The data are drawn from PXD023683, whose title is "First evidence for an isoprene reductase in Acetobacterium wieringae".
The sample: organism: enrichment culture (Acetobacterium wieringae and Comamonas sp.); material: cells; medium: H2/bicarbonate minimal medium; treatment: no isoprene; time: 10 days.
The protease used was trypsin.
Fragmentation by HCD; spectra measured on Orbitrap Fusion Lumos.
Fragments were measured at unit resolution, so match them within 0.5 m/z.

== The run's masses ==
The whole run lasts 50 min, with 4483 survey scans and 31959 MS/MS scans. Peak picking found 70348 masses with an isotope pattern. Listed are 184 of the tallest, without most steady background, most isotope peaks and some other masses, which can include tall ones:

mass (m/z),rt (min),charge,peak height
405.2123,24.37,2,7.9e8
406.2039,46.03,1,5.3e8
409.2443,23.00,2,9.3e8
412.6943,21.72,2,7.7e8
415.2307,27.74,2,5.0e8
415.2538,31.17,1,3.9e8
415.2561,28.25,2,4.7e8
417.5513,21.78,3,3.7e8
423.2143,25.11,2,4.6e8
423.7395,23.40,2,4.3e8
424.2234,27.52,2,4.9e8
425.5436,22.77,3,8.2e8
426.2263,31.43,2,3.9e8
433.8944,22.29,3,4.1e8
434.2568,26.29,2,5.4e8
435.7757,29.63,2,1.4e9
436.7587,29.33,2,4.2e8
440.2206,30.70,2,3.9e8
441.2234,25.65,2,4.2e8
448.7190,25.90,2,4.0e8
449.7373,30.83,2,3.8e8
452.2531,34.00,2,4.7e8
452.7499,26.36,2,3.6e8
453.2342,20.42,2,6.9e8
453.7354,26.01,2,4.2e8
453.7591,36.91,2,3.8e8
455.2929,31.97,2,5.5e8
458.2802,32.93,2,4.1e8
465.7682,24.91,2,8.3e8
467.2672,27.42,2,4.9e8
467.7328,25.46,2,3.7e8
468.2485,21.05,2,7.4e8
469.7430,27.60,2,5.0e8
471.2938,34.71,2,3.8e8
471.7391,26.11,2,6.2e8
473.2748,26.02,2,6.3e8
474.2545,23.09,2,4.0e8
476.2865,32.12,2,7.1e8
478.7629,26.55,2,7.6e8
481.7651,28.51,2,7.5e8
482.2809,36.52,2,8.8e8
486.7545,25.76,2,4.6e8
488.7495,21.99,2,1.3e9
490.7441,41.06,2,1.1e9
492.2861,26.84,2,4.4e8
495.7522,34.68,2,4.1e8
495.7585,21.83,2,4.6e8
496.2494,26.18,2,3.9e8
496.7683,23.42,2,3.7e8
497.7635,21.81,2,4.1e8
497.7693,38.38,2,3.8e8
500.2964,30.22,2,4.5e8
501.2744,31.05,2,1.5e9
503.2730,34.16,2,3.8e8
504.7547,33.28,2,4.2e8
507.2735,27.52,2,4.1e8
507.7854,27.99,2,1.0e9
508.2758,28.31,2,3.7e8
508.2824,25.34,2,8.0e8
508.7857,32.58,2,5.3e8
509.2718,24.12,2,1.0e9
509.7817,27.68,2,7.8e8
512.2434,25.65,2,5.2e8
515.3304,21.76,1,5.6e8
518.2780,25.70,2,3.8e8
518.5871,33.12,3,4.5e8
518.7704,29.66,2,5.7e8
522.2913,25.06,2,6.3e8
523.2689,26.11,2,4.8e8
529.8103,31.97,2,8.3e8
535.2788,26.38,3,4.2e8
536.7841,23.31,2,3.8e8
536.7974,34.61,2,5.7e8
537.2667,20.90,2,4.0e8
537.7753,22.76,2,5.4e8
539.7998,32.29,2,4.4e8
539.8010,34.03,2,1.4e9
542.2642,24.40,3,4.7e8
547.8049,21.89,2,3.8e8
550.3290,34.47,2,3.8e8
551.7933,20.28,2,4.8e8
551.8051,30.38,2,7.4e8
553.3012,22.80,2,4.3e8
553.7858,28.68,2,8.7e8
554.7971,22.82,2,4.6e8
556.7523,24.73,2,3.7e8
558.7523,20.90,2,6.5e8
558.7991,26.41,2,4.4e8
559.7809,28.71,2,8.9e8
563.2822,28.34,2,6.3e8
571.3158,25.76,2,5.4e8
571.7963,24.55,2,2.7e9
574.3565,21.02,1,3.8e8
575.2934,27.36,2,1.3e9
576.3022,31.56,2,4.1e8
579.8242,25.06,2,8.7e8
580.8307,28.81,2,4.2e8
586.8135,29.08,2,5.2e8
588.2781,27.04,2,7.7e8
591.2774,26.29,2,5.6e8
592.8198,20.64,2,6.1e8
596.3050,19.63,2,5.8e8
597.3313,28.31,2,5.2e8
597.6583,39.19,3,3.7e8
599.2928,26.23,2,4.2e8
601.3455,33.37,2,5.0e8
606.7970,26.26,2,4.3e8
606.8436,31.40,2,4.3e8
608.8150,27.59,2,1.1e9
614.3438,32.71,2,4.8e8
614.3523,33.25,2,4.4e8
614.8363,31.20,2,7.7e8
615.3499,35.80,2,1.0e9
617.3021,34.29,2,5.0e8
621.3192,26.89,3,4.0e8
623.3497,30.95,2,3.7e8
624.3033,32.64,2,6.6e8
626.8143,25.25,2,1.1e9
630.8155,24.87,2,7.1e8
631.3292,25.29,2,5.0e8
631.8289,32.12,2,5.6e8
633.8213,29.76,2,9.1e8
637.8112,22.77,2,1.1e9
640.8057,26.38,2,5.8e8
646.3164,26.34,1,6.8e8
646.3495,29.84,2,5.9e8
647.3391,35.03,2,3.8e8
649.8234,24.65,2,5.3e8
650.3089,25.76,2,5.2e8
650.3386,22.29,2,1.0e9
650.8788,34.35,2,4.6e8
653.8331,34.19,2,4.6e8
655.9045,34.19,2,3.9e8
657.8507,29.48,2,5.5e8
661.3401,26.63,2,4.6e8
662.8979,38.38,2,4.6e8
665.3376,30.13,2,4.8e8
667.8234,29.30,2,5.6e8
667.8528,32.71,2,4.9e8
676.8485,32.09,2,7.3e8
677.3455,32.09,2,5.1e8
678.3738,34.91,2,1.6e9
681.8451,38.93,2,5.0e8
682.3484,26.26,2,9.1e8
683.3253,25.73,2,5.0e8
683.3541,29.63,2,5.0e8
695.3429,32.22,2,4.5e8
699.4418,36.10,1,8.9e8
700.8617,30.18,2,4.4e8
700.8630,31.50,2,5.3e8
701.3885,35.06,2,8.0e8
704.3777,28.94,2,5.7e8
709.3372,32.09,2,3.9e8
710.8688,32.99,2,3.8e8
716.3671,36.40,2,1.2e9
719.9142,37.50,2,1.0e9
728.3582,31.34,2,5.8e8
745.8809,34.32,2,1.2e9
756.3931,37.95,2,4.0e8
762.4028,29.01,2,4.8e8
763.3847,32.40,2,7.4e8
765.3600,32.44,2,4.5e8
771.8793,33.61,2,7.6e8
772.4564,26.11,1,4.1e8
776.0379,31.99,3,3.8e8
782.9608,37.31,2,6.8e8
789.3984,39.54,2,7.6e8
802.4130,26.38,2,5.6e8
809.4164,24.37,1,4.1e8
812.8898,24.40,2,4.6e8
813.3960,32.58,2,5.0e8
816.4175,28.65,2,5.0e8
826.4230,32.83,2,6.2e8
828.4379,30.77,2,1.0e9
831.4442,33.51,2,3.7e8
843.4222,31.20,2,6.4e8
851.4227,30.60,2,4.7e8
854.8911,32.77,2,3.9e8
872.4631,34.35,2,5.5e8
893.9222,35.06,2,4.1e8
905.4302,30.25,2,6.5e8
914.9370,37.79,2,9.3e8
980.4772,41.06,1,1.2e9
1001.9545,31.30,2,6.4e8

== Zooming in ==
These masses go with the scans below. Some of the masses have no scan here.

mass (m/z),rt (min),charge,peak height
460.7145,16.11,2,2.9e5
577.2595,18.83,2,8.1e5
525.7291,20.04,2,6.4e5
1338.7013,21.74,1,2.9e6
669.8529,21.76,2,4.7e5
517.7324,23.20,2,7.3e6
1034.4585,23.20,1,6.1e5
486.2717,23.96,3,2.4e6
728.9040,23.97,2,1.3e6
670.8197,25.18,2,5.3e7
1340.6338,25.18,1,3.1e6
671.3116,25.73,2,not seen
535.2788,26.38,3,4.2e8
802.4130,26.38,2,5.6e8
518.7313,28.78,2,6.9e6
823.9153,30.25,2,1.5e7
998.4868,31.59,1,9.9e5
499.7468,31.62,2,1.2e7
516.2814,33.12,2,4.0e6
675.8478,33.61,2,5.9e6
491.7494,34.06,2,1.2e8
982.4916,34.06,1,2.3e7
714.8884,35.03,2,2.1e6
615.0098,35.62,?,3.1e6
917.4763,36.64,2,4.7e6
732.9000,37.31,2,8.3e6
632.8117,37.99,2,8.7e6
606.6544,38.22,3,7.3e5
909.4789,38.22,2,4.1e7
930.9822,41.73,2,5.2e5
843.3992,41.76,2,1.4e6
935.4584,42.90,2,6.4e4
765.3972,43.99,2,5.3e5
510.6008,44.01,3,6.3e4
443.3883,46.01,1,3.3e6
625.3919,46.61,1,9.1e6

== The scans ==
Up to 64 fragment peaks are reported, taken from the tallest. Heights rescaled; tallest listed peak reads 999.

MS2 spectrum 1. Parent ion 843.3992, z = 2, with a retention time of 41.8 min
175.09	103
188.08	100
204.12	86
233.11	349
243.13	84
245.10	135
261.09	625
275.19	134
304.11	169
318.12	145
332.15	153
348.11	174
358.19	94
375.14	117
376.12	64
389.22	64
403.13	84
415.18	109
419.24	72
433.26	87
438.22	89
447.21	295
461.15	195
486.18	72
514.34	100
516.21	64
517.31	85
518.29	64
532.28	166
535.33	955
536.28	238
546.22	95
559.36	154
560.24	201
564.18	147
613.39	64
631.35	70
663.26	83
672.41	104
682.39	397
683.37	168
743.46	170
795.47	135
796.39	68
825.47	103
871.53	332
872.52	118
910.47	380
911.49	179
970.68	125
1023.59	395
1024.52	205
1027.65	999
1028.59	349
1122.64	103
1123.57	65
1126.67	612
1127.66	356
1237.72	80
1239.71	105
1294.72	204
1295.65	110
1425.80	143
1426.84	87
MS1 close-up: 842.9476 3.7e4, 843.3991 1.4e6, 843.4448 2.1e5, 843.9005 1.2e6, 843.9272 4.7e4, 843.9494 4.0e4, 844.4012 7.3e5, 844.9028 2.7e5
Proposed peptide: MEMGDVIDIFPYAGK (confidence 99%)
Peak assignments:
y2	204.12
a2	233.11
b2-H2O	243.13
b2	261.09
y3	275.19
b3-NH3	375.14
y4	438.22
y5-H2O	517.31
y5	535.33
y5 13C	536.28
b5-H2O	546.22
b5	564.18
b6	663.26
y6	682.39
y6 13C	683.37
y7	795.47
y7 13C	796.39
y8	910.47
y8 13C	911.49
y9	1023.59
y9 13C	1024.52
y10	1122.64
y11	1237.72
y12	1294.72
y12 13C	1295.65
y13	1425.80
y13 13C	1426.84

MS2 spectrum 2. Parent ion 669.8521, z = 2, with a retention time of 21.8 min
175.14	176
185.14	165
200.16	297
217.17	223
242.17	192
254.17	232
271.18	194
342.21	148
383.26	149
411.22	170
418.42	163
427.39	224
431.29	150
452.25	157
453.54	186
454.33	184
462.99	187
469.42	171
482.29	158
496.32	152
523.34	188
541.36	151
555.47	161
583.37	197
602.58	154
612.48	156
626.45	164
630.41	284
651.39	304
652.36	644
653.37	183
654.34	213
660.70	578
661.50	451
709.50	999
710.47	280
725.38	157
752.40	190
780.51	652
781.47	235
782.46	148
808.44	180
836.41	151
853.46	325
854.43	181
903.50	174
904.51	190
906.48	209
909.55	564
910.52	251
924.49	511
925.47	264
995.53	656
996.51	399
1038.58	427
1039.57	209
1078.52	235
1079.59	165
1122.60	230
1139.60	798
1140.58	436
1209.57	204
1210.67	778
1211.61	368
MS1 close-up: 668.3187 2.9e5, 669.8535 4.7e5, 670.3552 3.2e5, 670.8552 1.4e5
Proposed peptide: KATEEAPARPAPT (confidence 99%)
Peak assignments:
b2	200.16
y2	217.17
y5-H2O	523.34
y5 or b5-H2O	541.36
y6	612.48
b6	630.41
p-H2O^2	660.70
y7	709.50
y7 13C	710.47
y8	780.51
y9	909.55
y9 13C	910.52
y10	1038.58
y10 13C	1039.57
b11	1122.60
y11	1139.60
y11 13C	1140.58
y12	1210.67
y12 13C	1211.61

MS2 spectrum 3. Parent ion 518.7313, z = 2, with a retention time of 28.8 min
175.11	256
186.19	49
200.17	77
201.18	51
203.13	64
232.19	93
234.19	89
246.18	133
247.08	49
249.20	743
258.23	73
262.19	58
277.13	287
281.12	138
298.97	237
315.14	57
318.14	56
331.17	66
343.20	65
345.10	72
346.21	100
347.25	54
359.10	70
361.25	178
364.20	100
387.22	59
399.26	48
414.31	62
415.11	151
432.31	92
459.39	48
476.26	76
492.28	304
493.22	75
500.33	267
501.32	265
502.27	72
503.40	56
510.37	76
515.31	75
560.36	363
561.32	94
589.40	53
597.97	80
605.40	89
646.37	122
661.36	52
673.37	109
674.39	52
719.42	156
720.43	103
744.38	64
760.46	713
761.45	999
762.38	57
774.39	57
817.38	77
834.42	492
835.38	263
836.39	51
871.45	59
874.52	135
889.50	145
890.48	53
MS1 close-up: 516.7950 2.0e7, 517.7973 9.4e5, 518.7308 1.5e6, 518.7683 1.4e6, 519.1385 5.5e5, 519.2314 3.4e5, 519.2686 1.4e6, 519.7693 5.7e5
Proposed peptide: AMDNLMEGR (confidence 99%)
Peak assignments:
a2 or y1	175.11
b2	203.13
y2	232.19
b3	318.14
y3-H2O	343.20
y3	361.25
b4-NH3	415.11
b4	432.31
y4	492.28
y4 13C	493.22
y5	605.40
y6	719.42
y7-NH3	817.38
y7	834.42
y7 13C	835.38

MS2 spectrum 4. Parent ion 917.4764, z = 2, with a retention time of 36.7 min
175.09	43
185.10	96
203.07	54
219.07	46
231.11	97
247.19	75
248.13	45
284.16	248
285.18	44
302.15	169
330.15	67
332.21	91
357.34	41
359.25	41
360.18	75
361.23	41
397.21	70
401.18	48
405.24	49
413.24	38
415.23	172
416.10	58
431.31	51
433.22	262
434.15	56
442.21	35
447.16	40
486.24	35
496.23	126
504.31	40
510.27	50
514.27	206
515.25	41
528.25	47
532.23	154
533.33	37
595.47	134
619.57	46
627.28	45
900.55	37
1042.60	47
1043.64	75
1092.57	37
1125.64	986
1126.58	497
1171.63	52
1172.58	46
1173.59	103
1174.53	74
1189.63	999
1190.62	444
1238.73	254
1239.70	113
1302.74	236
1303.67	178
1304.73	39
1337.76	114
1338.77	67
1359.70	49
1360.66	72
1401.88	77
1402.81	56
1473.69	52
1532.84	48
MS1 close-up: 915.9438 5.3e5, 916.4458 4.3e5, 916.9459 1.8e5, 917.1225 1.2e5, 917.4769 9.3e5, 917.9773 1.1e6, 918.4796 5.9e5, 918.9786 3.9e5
Proposed peptide: TTVMVIPTNEELM[Oxidation]IAR (confidence 99%)
Peak assignments:
b2-H2O	185.10
b2	203.07
b3-H2O	284.16
b3	302.15
y3	359.25
a4	405.24
b4-H2O	415.23
b4-H2O 13C	416.10
b4	433.22
b4 13C	434.15
y8^2	496.23
a5	504.31
b5-H2O	514.27
b5	532.23
b5 13C	533.33
y10^2	595.47
b6-H2O	627.28
y9	1092.57
y10-H2O	1171.63
y10	1189.63
y10 13C	1190.62
y11	1302.74
y11 13C	1303.67
y12	1401.88
y12 13C	1402.81
y13	1532.84

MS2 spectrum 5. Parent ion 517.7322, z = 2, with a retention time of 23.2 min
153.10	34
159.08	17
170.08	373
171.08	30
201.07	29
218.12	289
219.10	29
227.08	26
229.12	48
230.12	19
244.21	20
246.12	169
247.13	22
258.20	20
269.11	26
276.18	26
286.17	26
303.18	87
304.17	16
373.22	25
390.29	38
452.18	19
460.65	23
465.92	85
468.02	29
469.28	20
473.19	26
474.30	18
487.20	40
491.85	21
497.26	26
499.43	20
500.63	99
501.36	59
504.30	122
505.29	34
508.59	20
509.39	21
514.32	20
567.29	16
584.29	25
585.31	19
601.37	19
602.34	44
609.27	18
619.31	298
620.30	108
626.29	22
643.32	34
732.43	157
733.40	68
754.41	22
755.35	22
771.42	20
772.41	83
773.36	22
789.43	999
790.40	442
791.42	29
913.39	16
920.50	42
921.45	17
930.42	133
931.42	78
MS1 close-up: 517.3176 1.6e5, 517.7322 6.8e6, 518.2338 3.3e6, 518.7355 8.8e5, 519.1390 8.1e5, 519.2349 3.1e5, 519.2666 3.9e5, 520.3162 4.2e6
Proposed peptide: NMGIDNNEK (confidence 99%)
Peak assignments:
a2	218.12
b2-NH3	229.12
b2	246.12
y2-H2O	258.20
y2	276.18
b3-NH3	286.17
b3	303.18
y3-NH3	373.22
y3	390.29
y4-NH3	487.20
y4	504.30
y4 13C	505.29
b5-NH3	514.32
y5-NH3	602.34
y5	619.31
y5 13C	620.30
y6	732.43
y6 13C	733.40
y7-H2O	771.42
y7-NH3	772.41
y7-NH3 13C	773.36
y7	789.43
y7 13C	790.40
y8	920.50
y8 13C	921.45

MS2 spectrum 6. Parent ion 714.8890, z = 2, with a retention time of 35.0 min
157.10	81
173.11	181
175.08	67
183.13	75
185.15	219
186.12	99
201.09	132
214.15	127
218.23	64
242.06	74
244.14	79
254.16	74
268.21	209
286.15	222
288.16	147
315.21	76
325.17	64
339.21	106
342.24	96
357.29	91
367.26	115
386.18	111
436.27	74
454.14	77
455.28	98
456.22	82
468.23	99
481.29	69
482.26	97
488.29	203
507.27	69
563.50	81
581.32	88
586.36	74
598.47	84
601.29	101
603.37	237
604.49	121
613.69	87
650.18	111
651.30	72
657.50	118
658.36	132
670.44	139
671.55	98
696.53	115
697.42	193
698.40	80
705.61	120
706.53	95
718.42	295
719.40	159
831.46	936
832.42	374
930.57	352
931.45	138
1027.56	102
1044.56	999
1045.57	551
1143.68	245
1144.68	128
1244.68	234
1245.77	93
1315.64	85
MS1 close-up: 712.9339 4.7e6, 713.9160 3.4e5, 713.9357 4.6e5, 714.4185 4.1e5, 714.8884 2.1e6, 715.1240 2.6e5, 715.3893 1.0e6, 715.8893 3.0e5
Proposed peptide: IATVNVLDDAEIR (confidence 99%)
Peak assignments:
y1-H2O or a2	157.10
y1	175.08
b2	185.15
b3-H2O	268.21
b3	286.15
y2	288.16
a4	357.29
b4-H2O	367.26
b5-H2O	481.29
b5-NH3	482.26
y4	488.29
y10-H2O^2	563.50
b6-NH3	581.32
y5-NH3	586.36
b6	598.47
y5	603.37
y5 13C	604.49
y12^2	658.36
y6	718.42
y6 13C	719.40
y7	831.46
y7 13C	832.42
y8	930.57
y8 13C	931.45
y9-NH3	1027.56
y9	1044.56
y9 13C	1045.57
y10	1143.68
y10 13C	1144.68
y11	1244.68
y11 13C	1245.77
y12	1315.64

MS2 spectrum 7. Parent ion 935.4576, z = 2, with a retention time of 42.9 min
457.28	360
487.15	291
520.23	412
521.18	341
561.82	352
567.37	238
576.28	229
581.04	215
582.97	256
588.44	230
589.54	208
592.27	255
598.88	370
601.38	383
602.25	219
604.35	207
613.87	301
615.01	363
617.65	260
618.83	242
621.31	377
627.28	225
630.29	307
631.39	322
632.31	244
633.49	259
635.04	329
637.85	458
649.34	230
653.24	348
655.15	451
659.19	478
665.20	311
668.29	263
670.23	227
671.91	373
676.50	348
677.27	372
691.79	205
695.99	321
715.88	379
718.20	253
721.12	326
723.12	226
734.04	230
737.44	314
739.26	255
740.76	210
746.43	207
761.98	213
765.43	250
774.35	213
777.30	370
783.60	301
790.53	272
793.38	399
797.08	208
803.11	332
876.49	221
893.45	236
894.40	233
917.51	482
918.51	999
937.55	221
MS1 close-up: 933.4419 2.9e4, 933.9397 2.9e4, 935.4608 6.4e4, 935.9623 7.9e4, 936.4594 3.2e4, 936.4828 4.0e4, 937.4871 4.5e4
Proposed peptide: unidentified

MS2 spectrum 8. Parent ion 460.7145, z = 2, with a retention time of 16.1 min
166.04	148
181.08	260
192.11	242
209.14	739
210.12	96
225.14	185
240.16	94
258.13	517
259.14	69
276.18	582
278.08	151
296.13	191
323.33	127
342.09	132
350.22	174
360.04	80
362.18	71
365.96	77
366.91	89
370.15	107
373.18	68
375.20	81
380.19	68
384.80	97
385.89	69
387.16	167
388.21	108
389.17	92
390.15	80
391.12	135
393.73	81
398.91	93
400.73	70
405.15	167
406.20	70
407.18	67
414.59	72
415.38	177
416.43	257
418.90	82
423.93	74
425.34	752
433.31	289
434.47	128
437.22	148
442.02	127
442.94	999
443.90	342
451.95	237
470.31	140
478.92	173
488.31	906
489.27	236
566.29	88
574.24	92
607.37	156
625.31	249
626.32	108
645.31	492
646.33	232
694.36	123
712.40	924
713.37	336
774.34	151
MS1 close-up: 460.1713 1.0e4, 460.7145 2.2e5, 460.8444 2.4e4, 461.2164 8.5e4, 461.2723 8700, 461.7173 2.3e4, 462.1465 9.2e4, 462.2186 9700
Proposed peptide: AHSHPDEK (confidence 99%)
Peak assignments:
a2	181.08
b2	209.14
y2-H2O	258.13
y2	276.18
b3-H2O	278.08
b3	296.13
y3-H2O	373.18
y3	391.12
y7^2	425.34
b4	433.31
p-H2O^2	451.95
y4	488.31
y4 13C	489.27
y5	625.31
y5 13C	626.32
b6	645.31
b6 13C	646.33
y6-H2O	694.36
y6	712.40
y6 13C	713.37
b7	774.34

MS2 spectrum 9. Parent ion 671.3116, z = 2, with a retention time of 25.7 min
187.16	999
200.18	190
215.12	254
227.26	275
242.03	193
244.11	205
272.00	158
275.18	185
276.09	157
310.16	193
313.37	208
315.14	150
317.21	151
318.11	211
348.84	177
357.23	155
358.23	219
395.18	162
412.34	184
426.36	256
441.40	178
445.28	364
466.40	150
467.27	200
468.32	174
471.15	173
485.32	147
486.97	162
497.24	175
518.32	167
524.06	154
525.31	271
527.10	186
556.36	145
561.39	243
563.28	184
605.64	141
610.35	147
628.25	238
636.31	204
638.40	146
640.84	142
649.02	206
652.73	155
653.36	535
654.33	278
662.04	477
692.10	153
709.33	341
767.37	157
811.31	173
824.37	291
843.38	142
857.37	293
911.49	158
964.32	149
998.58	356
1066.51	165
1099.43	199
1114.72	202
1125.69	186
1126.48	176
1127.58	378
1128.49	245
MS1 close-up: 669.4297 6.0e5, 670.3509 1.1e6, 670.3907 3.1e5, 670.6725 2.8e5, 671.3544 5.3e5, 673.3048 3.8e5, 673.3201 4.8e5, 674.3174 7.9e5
Proposed peptide: TIESSN[Deamidated]AGGTFEK (confidence 99%)
Peak assignments:
a2	187.16
b2	215.12
b5	518.32
y5-H2O	563.28
y6	638.40
p-H2O^2	662.04
y7	709.33
y8	824.37
y9	911.49
y10	998.58
b11	1066.51
y11	1127.58
y11 13C	1128.49

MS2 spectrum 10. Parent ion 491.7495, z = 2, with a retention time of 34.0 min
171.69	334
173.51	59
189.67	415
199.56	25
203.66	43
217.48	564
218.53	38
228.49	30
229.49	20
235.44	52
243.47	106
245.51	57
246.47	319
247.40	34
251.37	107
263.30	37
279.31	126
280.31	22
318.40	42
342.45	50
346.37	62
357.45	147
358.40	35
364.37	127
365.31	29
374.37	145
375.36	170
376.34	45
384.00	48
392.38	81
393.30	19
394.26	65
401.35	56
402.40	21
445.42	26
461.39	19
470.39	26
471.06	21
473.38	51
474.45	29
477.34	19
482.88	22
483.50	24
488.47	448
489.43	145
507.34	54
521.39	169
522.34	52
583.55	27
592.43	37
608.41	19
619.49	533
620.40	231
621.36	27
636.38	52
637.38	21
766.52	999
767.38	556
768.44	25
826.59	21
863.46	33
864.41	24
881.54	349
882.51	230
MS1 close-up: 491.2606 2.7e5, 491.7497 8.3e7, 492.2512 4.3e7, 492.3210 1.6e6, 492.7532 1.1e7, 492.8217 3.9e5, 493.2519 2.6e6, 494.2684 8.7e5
Proposed peptide: TDFMLEVK (confidence 99%)
Peak assignments:
y2	246.47
b3-H2O	346.37
b3	364.37
b3 13C	365.31
y3	375.36
y3 13C	376.34
y4-H2O	470.39
b4-H2O	477.34
p-H2O^2	482.88
y4	488.47
y4 13C	489.43
b5	608.41
y5	619.49
y5 13C	620.40
y6	766.52
y6 13C	767.38
y7	881.54
y7 13C	882.51

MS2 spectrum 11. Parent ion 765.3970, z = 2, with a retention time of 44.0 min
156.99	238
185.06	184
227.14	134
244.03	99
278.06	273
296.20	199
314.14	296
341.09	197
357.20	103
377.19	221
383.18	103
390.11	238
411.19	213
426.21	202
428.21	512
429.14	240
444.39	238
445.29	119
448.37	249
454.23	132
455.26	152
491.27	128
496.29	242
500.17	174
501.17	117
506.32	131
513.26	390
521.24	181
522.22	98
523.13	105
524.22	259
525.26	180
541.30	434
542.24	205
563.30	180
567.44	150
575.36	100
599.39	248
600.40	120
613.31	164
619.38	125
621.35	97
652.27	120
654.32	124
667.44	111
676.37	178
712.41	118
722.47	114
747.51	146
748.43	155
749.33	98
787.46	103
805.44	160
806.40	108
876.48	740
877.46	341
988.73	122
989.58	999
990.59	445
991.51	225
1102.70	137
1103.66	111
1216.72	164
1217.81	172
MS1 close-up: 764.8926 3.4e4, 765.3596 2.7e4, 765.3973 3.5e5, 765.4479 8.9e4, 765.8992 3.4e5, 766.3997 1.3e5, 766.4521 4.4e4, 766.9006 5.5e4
Proposed peptide: SPENIIAEIDAVMK (confidence 99%)
Peak assignments:
b2	185.06
y2	278.06
b3-H2O	296.20
b3	314.14
y3	377.19
b4-NH3	411.19
b4	428.21
y4	448.37
a5	513.26
b5-NH3	524.22
b5	541.30
b5 13C	542.24
y5	563.30
b6	654.32
y6	676.37
y7-H2O	787.46
y7	805.44
y8	876.48
y8 13C	877.46
y9	989.58
y9 13C	990.59
y10	1102.70
y10 13C	1103.66
y11	1216.72

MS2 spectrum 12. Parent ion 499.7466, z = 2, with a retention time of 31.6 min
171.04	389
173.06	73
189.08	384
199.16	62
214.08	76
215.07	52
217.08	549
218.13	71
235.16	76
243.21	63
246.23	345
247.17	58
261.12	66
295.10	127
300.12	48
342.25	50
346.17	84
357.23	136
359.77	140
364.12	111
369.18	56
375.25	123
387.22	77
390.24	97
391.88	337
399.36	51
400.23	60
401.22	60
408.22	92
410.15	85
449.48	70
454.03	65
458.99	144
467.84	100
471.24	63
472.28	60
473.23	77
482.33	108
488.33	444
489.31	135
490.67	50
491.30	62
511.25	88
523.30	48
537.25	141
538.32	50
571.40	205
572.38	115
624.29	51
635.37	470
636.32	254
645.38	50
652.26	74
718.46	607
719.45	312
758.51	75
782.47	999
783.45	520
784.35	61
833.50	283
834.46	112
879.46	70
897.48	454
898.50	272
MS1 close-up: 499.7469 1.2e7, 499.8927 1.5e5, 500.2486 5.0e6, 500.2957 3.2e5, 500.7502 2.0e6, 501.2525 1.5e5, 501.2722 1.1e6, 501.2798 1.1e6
Compared with scan 10, this peptide measures about 15.99 Da heavier. Recurring here: scan 10's b3, y2, y3 and y4. Moved by the same mass: scan 10's b5 to 624.29, y5 to 635.37, y6 to 782.47, y7 to 897.48.
Proposed peptide: TDFM[Oxidation]LEVK (confidence 99%)
Peak assignments:
a2	189.08
b2-H2O	199.16
b2	217.08
y2	246.23
b3-H2O	346.17
y3-H2O	357.23
b3	364.12
y3	375.25
y6^2	391.88
y4-NH3	471.24
y4	488.33
y4 13C	489.31
b4	511.25
b5	624.29
y5	635.37
y5 13C	636.32
y6	782.47
y6 13C	783.45
y7-H2O	879.46
y7	897.48
y7 13C	898.50

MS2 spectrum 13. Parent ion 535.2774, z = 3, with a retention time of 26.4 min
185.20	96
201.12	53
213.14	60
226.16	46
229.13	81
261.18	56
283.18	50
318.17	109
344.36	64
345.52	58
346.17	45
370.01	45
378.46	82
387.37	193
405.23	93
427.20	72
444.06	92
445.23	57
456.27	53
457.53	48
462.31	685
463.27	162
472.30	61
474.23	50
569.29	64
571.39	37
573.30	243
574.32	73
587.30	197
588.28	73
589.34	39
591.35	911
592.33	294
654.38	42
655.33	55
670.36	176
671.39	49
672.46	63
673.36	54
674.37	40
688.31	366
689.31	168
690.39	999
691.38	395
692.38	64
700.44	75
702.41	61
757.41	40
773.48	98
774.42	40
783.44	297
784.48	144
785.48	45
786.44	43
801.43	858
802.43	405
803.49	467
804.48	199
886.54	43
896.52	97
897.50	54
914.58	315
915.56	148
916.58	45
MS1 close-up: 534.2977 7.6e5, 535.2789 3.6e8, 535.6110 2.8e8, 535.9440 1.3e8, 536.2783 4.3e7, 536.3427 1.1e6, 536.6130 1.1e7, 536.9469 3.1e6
Proposed peptide: VDKEDTIIVEGSGNK (confidence 99%)
Peak assignments:
y2	261.18
y3	318.17
y4	405.23
y5	462.31
y5 13C	463.27
b4	472.30
b5-H2O	569.29
y6-H2O	573.30
b5	587.30
b5 13C	588.28
y6	591.35
y6 13C	592.33
b6-H2O	670.36
b6	688.31
b6 13C	689.31
y7	690.39
y7 13C	691.38
b7-H2O	783.44
b7-H2O 13C	784.48
b7	801.43
b7 13C	802.43
y8	803.49
y8 13C	804.48
b8-H2O	896.52
b8	914.58
b8 13C	915.56

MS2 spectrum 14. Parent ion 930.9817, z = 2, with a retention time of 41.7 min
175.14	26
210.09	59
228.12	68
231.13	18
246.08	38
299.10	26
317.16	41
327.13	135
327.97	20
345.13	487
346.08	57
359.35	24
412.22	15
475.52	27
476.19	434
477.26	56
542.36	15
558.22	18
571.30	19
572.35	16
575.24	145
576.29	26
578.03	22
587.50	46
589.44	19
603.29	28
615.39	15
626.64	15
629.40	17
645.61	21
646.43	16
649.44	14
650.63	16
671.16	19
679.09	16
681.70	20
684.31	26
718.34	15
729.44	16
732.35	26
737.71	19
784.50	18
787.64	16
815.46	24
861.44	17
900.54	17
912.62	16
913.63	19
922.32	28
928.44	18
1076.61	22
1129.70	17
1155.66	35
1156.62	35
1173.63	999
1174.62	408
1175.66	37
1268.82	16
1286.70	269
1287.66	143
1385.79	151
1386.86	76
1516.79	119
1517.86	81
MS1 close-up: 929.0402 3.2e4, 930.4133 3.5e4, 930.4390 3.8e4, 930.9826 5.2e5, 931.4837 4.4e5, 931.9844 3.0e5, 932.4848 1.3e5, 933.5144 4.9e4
Proposed peptide: [Carbamyl]-TTVMVIPTNEELMIAR (confidence 85%)
Peak assignments:
y1	175.14
a3	317.16
b3-H2O	327.13
b3	345.13
y3	359.35
b4	476.19
b4 13C	477.26
b5	575.24
b5 13C	576.29
y10^2	587.50
y5	603.29
y12-H2O^2	684.31
y6	732.35
y7	861.44
y9	1076.61
y10-H2O	1155.66
y10	1173.63
y10 13C	1174.62
y11	1286.70
y11 13C	1287.66
y12	1385.79
y12 13C	1386.86
y13	1516.79
y13 13C	1517.86

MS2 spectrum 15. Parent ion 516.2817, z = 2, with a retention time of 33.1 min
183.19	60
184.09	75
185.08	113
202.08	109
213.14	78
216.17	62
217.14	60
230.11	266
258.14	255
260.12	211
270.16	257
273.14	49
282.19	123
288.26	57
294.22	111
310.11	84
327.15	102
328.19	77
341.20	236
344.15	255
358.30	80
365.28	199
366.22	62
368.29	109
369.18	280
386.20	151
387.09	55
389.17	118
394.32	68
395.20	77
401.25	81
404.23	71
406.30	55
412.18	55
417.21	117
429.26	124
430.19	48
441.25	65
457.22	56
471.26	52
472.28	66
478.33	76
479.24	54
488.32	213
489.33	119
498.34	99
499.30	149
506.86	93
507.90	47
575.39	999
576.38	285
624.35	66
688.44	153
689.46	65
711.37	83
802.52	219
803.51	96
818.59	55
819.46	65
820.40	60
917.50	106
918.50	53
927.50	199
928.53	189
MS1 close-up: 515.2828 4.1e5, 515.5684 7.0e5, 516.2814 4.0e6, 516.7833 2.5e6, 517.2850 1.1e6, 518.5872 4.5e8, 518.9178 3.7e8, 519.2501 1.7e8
Proposed peptide: NDNIPIAFK (confidence 99%)
Peak assignments:
a2	202.08
b2-NH3	213.14
b2	230.11
y5^2	288.26
y2	294.22
b3-NH3	327.15
b3	344.15
y3	365.28
y3 13C	366.22
a4	429.26
b4	457.22
y4	478.33
y5	575.39
y5 13C	576.38
y6	688.44
y6 13C	689.46
y7	802.52
y7 13C	803.51
y8	917.50
y8 13C	918.50

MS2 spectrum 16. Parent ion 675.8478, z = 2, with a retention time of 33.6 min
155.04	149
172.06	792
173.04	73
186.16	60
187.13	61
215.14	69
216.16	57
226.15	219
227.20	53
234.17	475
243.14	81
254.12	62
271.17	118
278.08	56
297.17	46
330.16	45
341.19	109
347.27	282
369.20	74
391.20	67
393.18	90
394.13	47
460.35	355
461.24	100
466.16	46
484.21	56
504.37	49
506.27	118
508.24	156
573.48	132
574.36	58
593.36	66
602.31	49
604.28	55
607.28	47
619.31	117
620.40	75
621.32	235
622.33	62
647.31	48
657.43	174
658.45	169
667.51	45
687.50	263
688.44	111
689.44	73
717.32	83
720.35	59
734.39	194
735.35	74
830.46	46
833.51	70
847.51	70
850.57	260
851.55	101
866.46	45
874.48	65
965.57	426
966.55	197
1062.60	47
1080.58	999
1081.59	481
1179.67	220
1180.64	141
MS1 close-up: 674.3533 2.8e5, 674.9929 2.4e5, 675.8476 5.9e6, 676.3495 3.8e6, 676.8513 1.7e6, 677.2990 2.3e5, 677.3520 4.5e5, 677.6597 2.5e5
Proposed peptide: GNVDDYNILISK (confidence 99%)
Peak assignments:
b2-NH3	155.04
b2	172.06
y2	234.17
a3	243.14
b3-NH3	254.12
b3	271.17
y3-NH3	330.16
y3	347.27
b4-NH3	369.20
y4	460.35
y4 13C	461.24
b5-NH3	484.21
y5	573.48
y5 13C	574.36
b6-NH3	647.31
y6	687.50
y6 13C	688.44
y7-NH3	833.51
y7	850.57
y7 13C	851.55
b8-NH3	874.48
y8	965.57
y8 13C	966.55
y9-H2O	1062.60
y9	1080.58
y9 13C	1081.59
y10	1179.67
y10 13C	1180.64

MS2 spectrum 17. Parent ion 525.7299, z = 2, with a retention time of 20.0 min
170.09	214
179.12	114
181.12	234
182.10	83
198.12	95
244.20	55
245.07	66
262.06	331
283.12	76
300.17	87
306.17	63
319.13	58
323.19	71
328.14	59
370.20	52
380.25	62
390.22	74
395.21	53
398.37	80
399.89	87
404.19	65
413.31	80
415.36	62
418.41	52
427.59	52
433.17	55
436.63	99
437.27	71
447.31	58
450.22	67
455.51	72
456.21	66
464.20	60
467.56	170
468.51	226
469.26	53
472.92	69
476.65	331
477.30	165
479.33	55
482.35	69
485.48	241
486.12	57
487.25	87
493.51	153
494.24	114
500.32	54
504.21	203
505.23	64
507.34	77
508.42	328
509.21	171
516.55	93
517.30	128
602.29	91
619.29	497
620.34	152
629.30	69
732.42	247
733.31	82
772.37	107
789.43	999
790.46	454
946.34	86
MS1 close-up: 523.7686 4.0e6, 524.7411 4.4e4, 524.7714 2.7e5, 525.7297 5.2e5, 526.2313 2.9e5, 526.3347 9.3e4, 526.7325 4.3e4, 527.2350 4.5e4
Compared with scan 5, the neutral mass is about 16.00 Da heavier. Shared peaks include that scan's y3, y4, y5, y6 and y7. Shifted by that mass: scan 5's b2 to 262.06, b3 to 319.13.
Proposed peptide: NM[Oxidation]GIDNNEK (confidence 99%)
Peak assignments:
b2-NH3	245.07
b2	262.06
b3	319.13
y3	390.22
y7^2	395.21
a4	404.19
y4-NH3	487.25
y4	504.21
y4 13C	505.23
p-H2O^2	516.55
y5-NH3	602.29
y5	619.29
y5 13C	620.34
y6	732.42
y6 13C	733.31
y7-NH3	772.37
y7	789.43
y7 13C	790.46

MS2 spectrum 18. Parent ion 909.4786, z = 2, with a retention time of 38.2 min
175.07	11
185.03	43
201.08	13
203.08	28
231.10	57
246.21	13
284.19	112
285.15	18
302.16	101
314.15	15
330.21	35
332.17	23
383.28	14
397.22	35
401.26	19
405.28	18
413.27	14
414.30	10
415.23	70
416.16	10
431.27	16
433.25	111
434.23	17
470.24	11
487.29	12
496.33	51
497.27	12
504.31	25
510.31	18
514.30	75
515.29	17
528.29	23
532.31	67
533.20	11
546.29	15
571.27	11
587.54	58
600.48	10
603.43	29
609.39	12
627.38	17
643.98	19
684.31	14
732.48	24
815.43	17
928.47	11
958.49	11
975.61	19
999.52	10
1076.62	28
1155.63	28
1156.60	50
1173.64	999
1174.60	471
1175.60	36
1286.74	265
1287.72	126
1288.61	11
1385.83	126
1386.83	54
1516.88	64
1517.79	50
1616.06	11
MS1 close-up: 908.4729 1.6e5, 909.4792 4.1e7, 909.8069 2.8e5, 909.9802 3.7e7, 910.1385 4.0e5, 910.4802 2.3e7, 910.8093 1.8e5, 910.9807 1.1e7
Compared with scan 4, the neutral mass is about 16.00 Da lighter. Shared peaks include scan 4's b2, b3, b4 and b5. Moved by the same mass, divided by the ion's charge: scan 4's y9 to 1076.62, y10 to 1173.64, y10^2 to 587.54, y11 to 1286.74, y12 to 1385.83.
Proposed peptide: TTVMVIPTNEELMIAR (confidence 99%)
Peak assignments:
b2-H2O	185.03
b2	203.08
y2	246.21
b3-H2O	284.19
b3	302.16
b4-H2O	415.23
b4-H2O 13C	416.16
b4	433.25
b4 13C	434.23
a5	504.31
b5-H2O	514.30
b5-H2O 13C	515.29
b5	532.31
b5 13C	533.20
y10^2	587.54
y5	603.43
y6	732.48
y9	1076.62
y10-H2O	1155.63
y10-NH3	1156.60
y10	1173.64
y10 13C	1174.60
y11	1286.74
y11 13C	1287.72
y12	1385.83
y12 13C	1386.83
y13	1516.88
y13 13C	1517.79

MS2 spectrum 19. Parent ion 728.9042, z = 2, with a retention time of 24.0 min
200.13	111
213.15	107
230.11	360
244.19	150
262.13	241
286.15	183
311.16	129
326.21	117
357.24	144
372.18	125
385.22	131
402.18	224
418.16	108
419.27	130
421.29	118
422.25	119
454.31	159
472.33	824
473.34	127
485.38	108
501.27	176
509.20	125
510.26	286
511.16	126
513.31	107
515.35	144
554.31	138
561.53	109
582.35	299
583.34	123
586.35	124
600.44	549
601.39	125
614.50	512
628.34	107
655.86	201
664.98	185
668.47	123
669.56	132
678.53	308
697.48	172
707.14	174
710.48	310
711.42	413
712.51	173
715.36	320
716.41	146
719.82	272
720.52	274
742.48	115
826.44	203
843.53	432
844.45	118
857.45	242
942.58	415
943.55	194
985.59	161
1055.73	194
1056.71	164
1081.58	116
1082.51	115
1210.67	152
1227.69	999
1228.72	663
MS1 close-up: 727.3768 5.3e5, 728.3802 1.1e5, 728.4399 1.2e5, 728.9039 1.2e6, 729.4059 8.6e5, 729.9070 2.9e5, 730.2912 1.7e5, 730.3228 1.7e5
Proposed peptide: TKGDLVQDKPLDK (confidence 99%)
Peak assignments:
b2-NH3	213.15
b2	230.11
y2-H2O	244.19
y2	262.13
y3-H2O	357.24
b4-NH3	385.22
b4	402.18
y7^2	422.25
y4-H2O	454.31
y4	472.33
y4 13C	473.34
b5	515.35
y5	600.44
y5 13C	601.39
y11^2 or b6	614.50
y12^2	678.53
y6	715.36
y6 13C	716.41
p-H2O^2	719.82
b7	742.48
y7-NH3	826.44
y7	843.53
y7 13C	844.45
b8	857.45
y8	942.58
y8 13C	943.55
b9	985.59
y9	1055.73
y9 13C	1056.71
y11-NH3	1210.67
y11	1227.69
y11 13C	1228.72

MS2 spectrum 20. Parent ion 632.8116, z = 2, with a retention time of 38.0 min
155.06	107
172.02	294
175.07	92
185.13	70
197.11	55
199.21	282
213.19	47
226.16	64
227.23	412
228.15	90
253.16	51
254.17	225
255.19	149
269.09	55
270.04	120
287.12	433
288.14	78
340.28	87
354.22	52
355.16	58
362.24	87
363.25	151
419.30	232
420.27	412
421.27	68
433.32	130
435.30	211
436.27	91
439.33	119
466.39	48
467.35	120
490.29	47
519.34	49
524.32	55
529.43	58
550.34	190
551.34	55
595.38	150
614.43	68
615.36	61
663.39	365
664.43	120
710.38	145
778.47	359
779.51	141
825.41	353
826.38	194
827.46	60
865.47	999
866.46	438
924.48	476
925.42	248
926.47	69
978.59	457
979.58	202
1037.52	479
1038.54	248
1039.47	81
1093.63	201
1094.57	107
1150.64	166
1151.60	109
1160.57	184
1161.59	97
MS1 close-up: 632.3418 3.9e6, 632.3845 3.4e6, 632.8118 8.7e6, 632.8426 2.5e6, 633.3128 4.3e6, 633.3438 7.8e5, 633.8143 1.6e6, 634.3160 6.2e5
Proposed peptide: NGDLSDLDFLR (confidence 99%)
Peak assignments:
b2-NH3	155.06
b2	172.02
y1	175.07
b3-H2O	269.09
b3-NH3	270.04
b3	287.12
y7^2	433.32
y3	435.30
y4	550.34
y4 13C	551.34
y5	663.39
y5 13C	664.43
y6	778.47
y6 13C	779.51
y7	865.47
y7 13C	866.46
y8	978.59
y8 13C	979.58
y9	1093.63
y9 13C	1094.57
y10	1150.64
y10 13C	1151.60

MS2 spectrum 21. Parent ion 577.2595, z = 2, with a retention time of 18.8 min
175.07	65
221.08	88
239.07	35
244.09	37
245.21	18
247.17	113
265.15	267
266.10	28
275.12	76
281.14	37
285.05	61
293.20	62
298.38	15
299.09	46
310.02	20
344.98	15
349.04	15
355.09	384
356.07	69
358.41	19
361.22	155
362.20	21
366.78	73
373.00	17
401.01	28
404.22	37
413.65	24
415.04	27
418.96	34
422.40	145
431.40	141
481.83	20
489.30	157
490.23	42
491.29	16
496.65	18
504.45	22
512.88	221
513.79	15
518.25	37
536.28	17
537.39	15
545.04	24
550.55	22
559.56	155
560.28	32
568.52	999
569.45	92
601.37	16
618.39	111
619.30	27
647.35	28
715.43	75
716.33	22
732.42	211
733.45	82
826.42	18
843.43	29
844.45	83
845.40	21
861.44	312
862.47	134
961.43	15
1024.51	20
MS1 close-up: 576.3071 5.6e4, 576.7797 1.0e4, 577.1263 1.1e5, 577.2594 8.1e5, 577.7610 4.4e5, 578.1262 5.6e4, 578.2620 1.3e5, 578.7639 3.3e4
Proposed peptide: EYENEKGER (confidence 99%)
Peak assignments:
y1	175.07
a2	265.15
b2-H2O	275.12
b2	293.20
y3	361.22
y3 13C	362.20
y6^2	366.78
b3-H2O	404.22
y7^2	431.40
y4	489.30
y4 13C	490.23
y8^2	512.88
b4-H2O	518.25
b4	536.28
p-H2O^2	568.52
y5	618.39
y5 13C	619.30
b5-H2O	647.35
y6-NH3	715.43
y6-NH3 13C	716.33
y6	732.42
y6 13C	733.45
y7-H2O	843.43
y7-NH3	844.45
y7-NH3 13C	845.40
y7	861.44
y7 13C	862.47
b8-H2O	961.43
y8	1024.51

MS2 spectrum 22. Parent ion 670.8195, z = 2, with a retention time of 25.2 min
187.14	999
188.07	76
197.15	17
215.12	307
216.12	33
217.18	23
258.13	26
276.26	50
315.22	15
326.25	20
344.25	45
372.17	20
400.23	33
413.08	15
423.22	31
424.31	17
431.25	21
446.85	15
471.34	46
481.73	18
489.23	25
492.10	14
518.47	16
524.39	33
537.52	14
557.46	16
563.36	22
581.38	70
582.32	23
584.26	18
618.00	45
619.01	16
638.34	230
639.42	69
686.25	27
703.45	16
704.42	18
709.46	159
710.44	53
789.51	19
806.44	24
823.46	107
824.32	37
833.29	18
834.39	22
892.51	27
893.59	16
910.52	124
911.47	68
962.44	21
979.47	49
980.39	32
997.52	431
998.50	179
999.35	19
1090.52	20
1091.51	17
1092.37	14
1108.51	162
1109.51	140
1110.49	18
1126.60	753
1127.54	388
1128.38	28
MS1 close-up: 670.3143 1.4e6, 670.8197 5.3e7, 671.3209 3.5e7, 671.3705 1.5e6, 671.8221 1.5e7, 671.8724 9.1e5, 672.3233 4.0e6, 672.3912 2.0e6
Compared with scan 9, this peptide measures about 0.98 Da lighter. Recurring here: scan 9's b2, y6 and y7.
Proposed peptide: TIESSNAGGTFEK (confidence 99%)
Peak assignments:
a2	187.14
b2	215.12
y2-H2O	258.13
y2	276.26
b3-H2O	326.25
b3	344.25
y3	423.22
b4	431.25
y4	524.39
y5-H2O	563.36
y5	581.38
y5 13C	582.32
y6	638.34
y6 13C	639.42
b7	703.45
y7	709.46
y7 13C	710.44
y8-NH3	806.44
y8	823.46
y8 13C	824.32
y9-H2O	892.51
y9-H2O 13C	893.59
y9	910.52
y9 13C	911.47
y10-H2O	979.47
y10-H2O 13C	980.39
y10	997.52
y10 13C	998.50
y11-H2O	1108.51
y11	1126.60
y11 13C	1127.54

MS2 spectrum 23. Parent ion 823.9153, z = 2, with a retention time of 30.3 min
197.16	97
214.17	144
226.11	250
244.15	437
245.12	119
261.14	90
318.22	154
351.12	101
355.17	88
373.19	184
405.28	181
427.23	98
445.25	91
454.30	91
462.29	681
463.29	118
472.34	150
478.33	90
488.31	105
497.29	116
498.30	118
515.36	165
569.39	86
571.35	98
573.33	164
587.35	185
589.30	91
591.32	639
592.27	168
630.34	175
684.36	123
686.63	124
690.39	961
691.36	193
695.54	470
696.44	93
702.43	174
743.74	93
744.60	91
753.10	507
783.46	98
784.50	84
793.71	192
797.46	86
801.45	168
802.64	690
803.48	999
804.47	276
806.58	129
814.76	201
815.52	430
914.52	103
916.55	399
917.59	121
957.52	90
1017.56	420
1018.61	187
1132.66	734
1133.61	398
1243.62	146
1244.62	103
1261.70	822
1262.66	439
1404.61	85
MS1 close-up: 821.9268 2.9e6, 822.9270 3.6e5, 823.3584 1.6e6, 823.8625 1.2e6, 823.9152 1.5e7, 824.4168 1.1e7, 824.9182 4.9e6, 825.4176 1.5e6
Compared with scan 13, the neutral mass is about 43.01 Da heavier. The peaks in common include scan 13's y2, y3, y4, y5, y6, y7 and y8. Shifted by that mass: scan 13's b4 to 515.36, b5 to 630.34, b8 to 957.52.
Proposed peptide: [Carbamyl]-VDKEDTIIVEGSGNK (confidence 85%)
Peak assignments:
y2-NH3	244.15
y2	261.14
y3	318.22
y4	405.28
y5-NH3	445.25
y5	462.29
y5 13C	463.29
b4-H2O	497.29
b4-NH3	498.30
b4	515.36
y6-H2O	573.33
y6	591.32
y6 13C	592.27
b5	630.34
y7	690.39
y7 13C	691.36
y13^2	695.54
y14^2	753.10
y8	803.48
y8 13C	804.47
y9	916.55
y9 13C	917.59
b8	957.52
y10	1017.56
y10 13C	1018.61
y11	1132.66
y11 13C	1133.61
y12	1261.70
y12 13C	1262.66

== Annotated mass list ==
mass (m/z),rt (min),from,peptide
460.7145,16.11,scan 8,AHSHPDEK
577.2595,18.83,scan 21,EYENEKGER
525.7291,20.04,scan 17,NM[Oxidation]GIDNNEK
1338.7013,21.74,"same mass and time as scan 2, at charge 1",KATEEAPARPAPT
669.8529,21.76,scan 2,KATEEAPARPAPT
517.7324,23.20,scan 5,NMGIDNNEK
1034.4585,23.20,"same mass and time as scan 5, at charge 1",NMGIDNNEK
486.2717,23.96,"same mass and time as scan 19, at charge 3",TKGDLVQDKPLDK
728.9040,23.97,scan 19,TKGDLVQDKPLDK
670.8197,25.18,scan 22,TIESSNAGGTFEK
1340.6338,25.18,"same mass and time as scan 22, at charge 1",TIESSNAGGTFEK
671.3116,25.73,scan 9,TIESSN[Deamidated]AGGTFEK
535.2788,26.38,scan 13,VDKEDTIIVEGSGNK
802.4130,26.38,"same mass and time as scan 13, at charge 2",VDKEDTIIVEGSGNK
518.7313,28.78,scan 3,AMDNLMEGR
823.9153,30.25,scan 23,[Carbamyl]-VDKEDTIIVEGSGNK
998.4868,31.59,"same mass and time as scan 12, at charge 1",TDFM[Oxidation]LEVK
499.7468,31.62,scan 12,TDFM[Oxidation]LEVK
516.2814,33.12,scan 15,NDNIPIAFK
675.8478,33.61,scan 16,GNVDDYNILISK
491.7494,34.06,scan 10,TDFMLEVK
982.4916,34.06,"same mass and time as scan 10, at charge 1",TDFMLEVK
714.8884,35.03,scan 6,IATVNVLDDAEIR
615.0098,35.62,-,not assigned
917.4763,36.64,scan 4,TTVMVIPTNEELM[Oxidation]IAR
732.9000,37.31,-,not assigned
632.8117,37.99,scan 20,NGDLSDLDFLR
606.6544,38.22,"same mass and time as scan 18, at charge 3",TTVMVIPTNEELMIAR
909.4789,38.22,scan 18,TTVMVIPTNEELMIAR
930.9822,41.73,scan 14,[Carbamyl]-TTVMVIPTNEELMIAR
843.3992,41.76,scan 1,MEMGDVIDIFPYAGK
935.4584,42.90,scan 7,not assigned
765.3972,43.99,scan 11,SPENIIAEIDAVMK
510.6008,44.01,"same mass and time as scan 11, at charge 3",SPENIIAEIDAVMK
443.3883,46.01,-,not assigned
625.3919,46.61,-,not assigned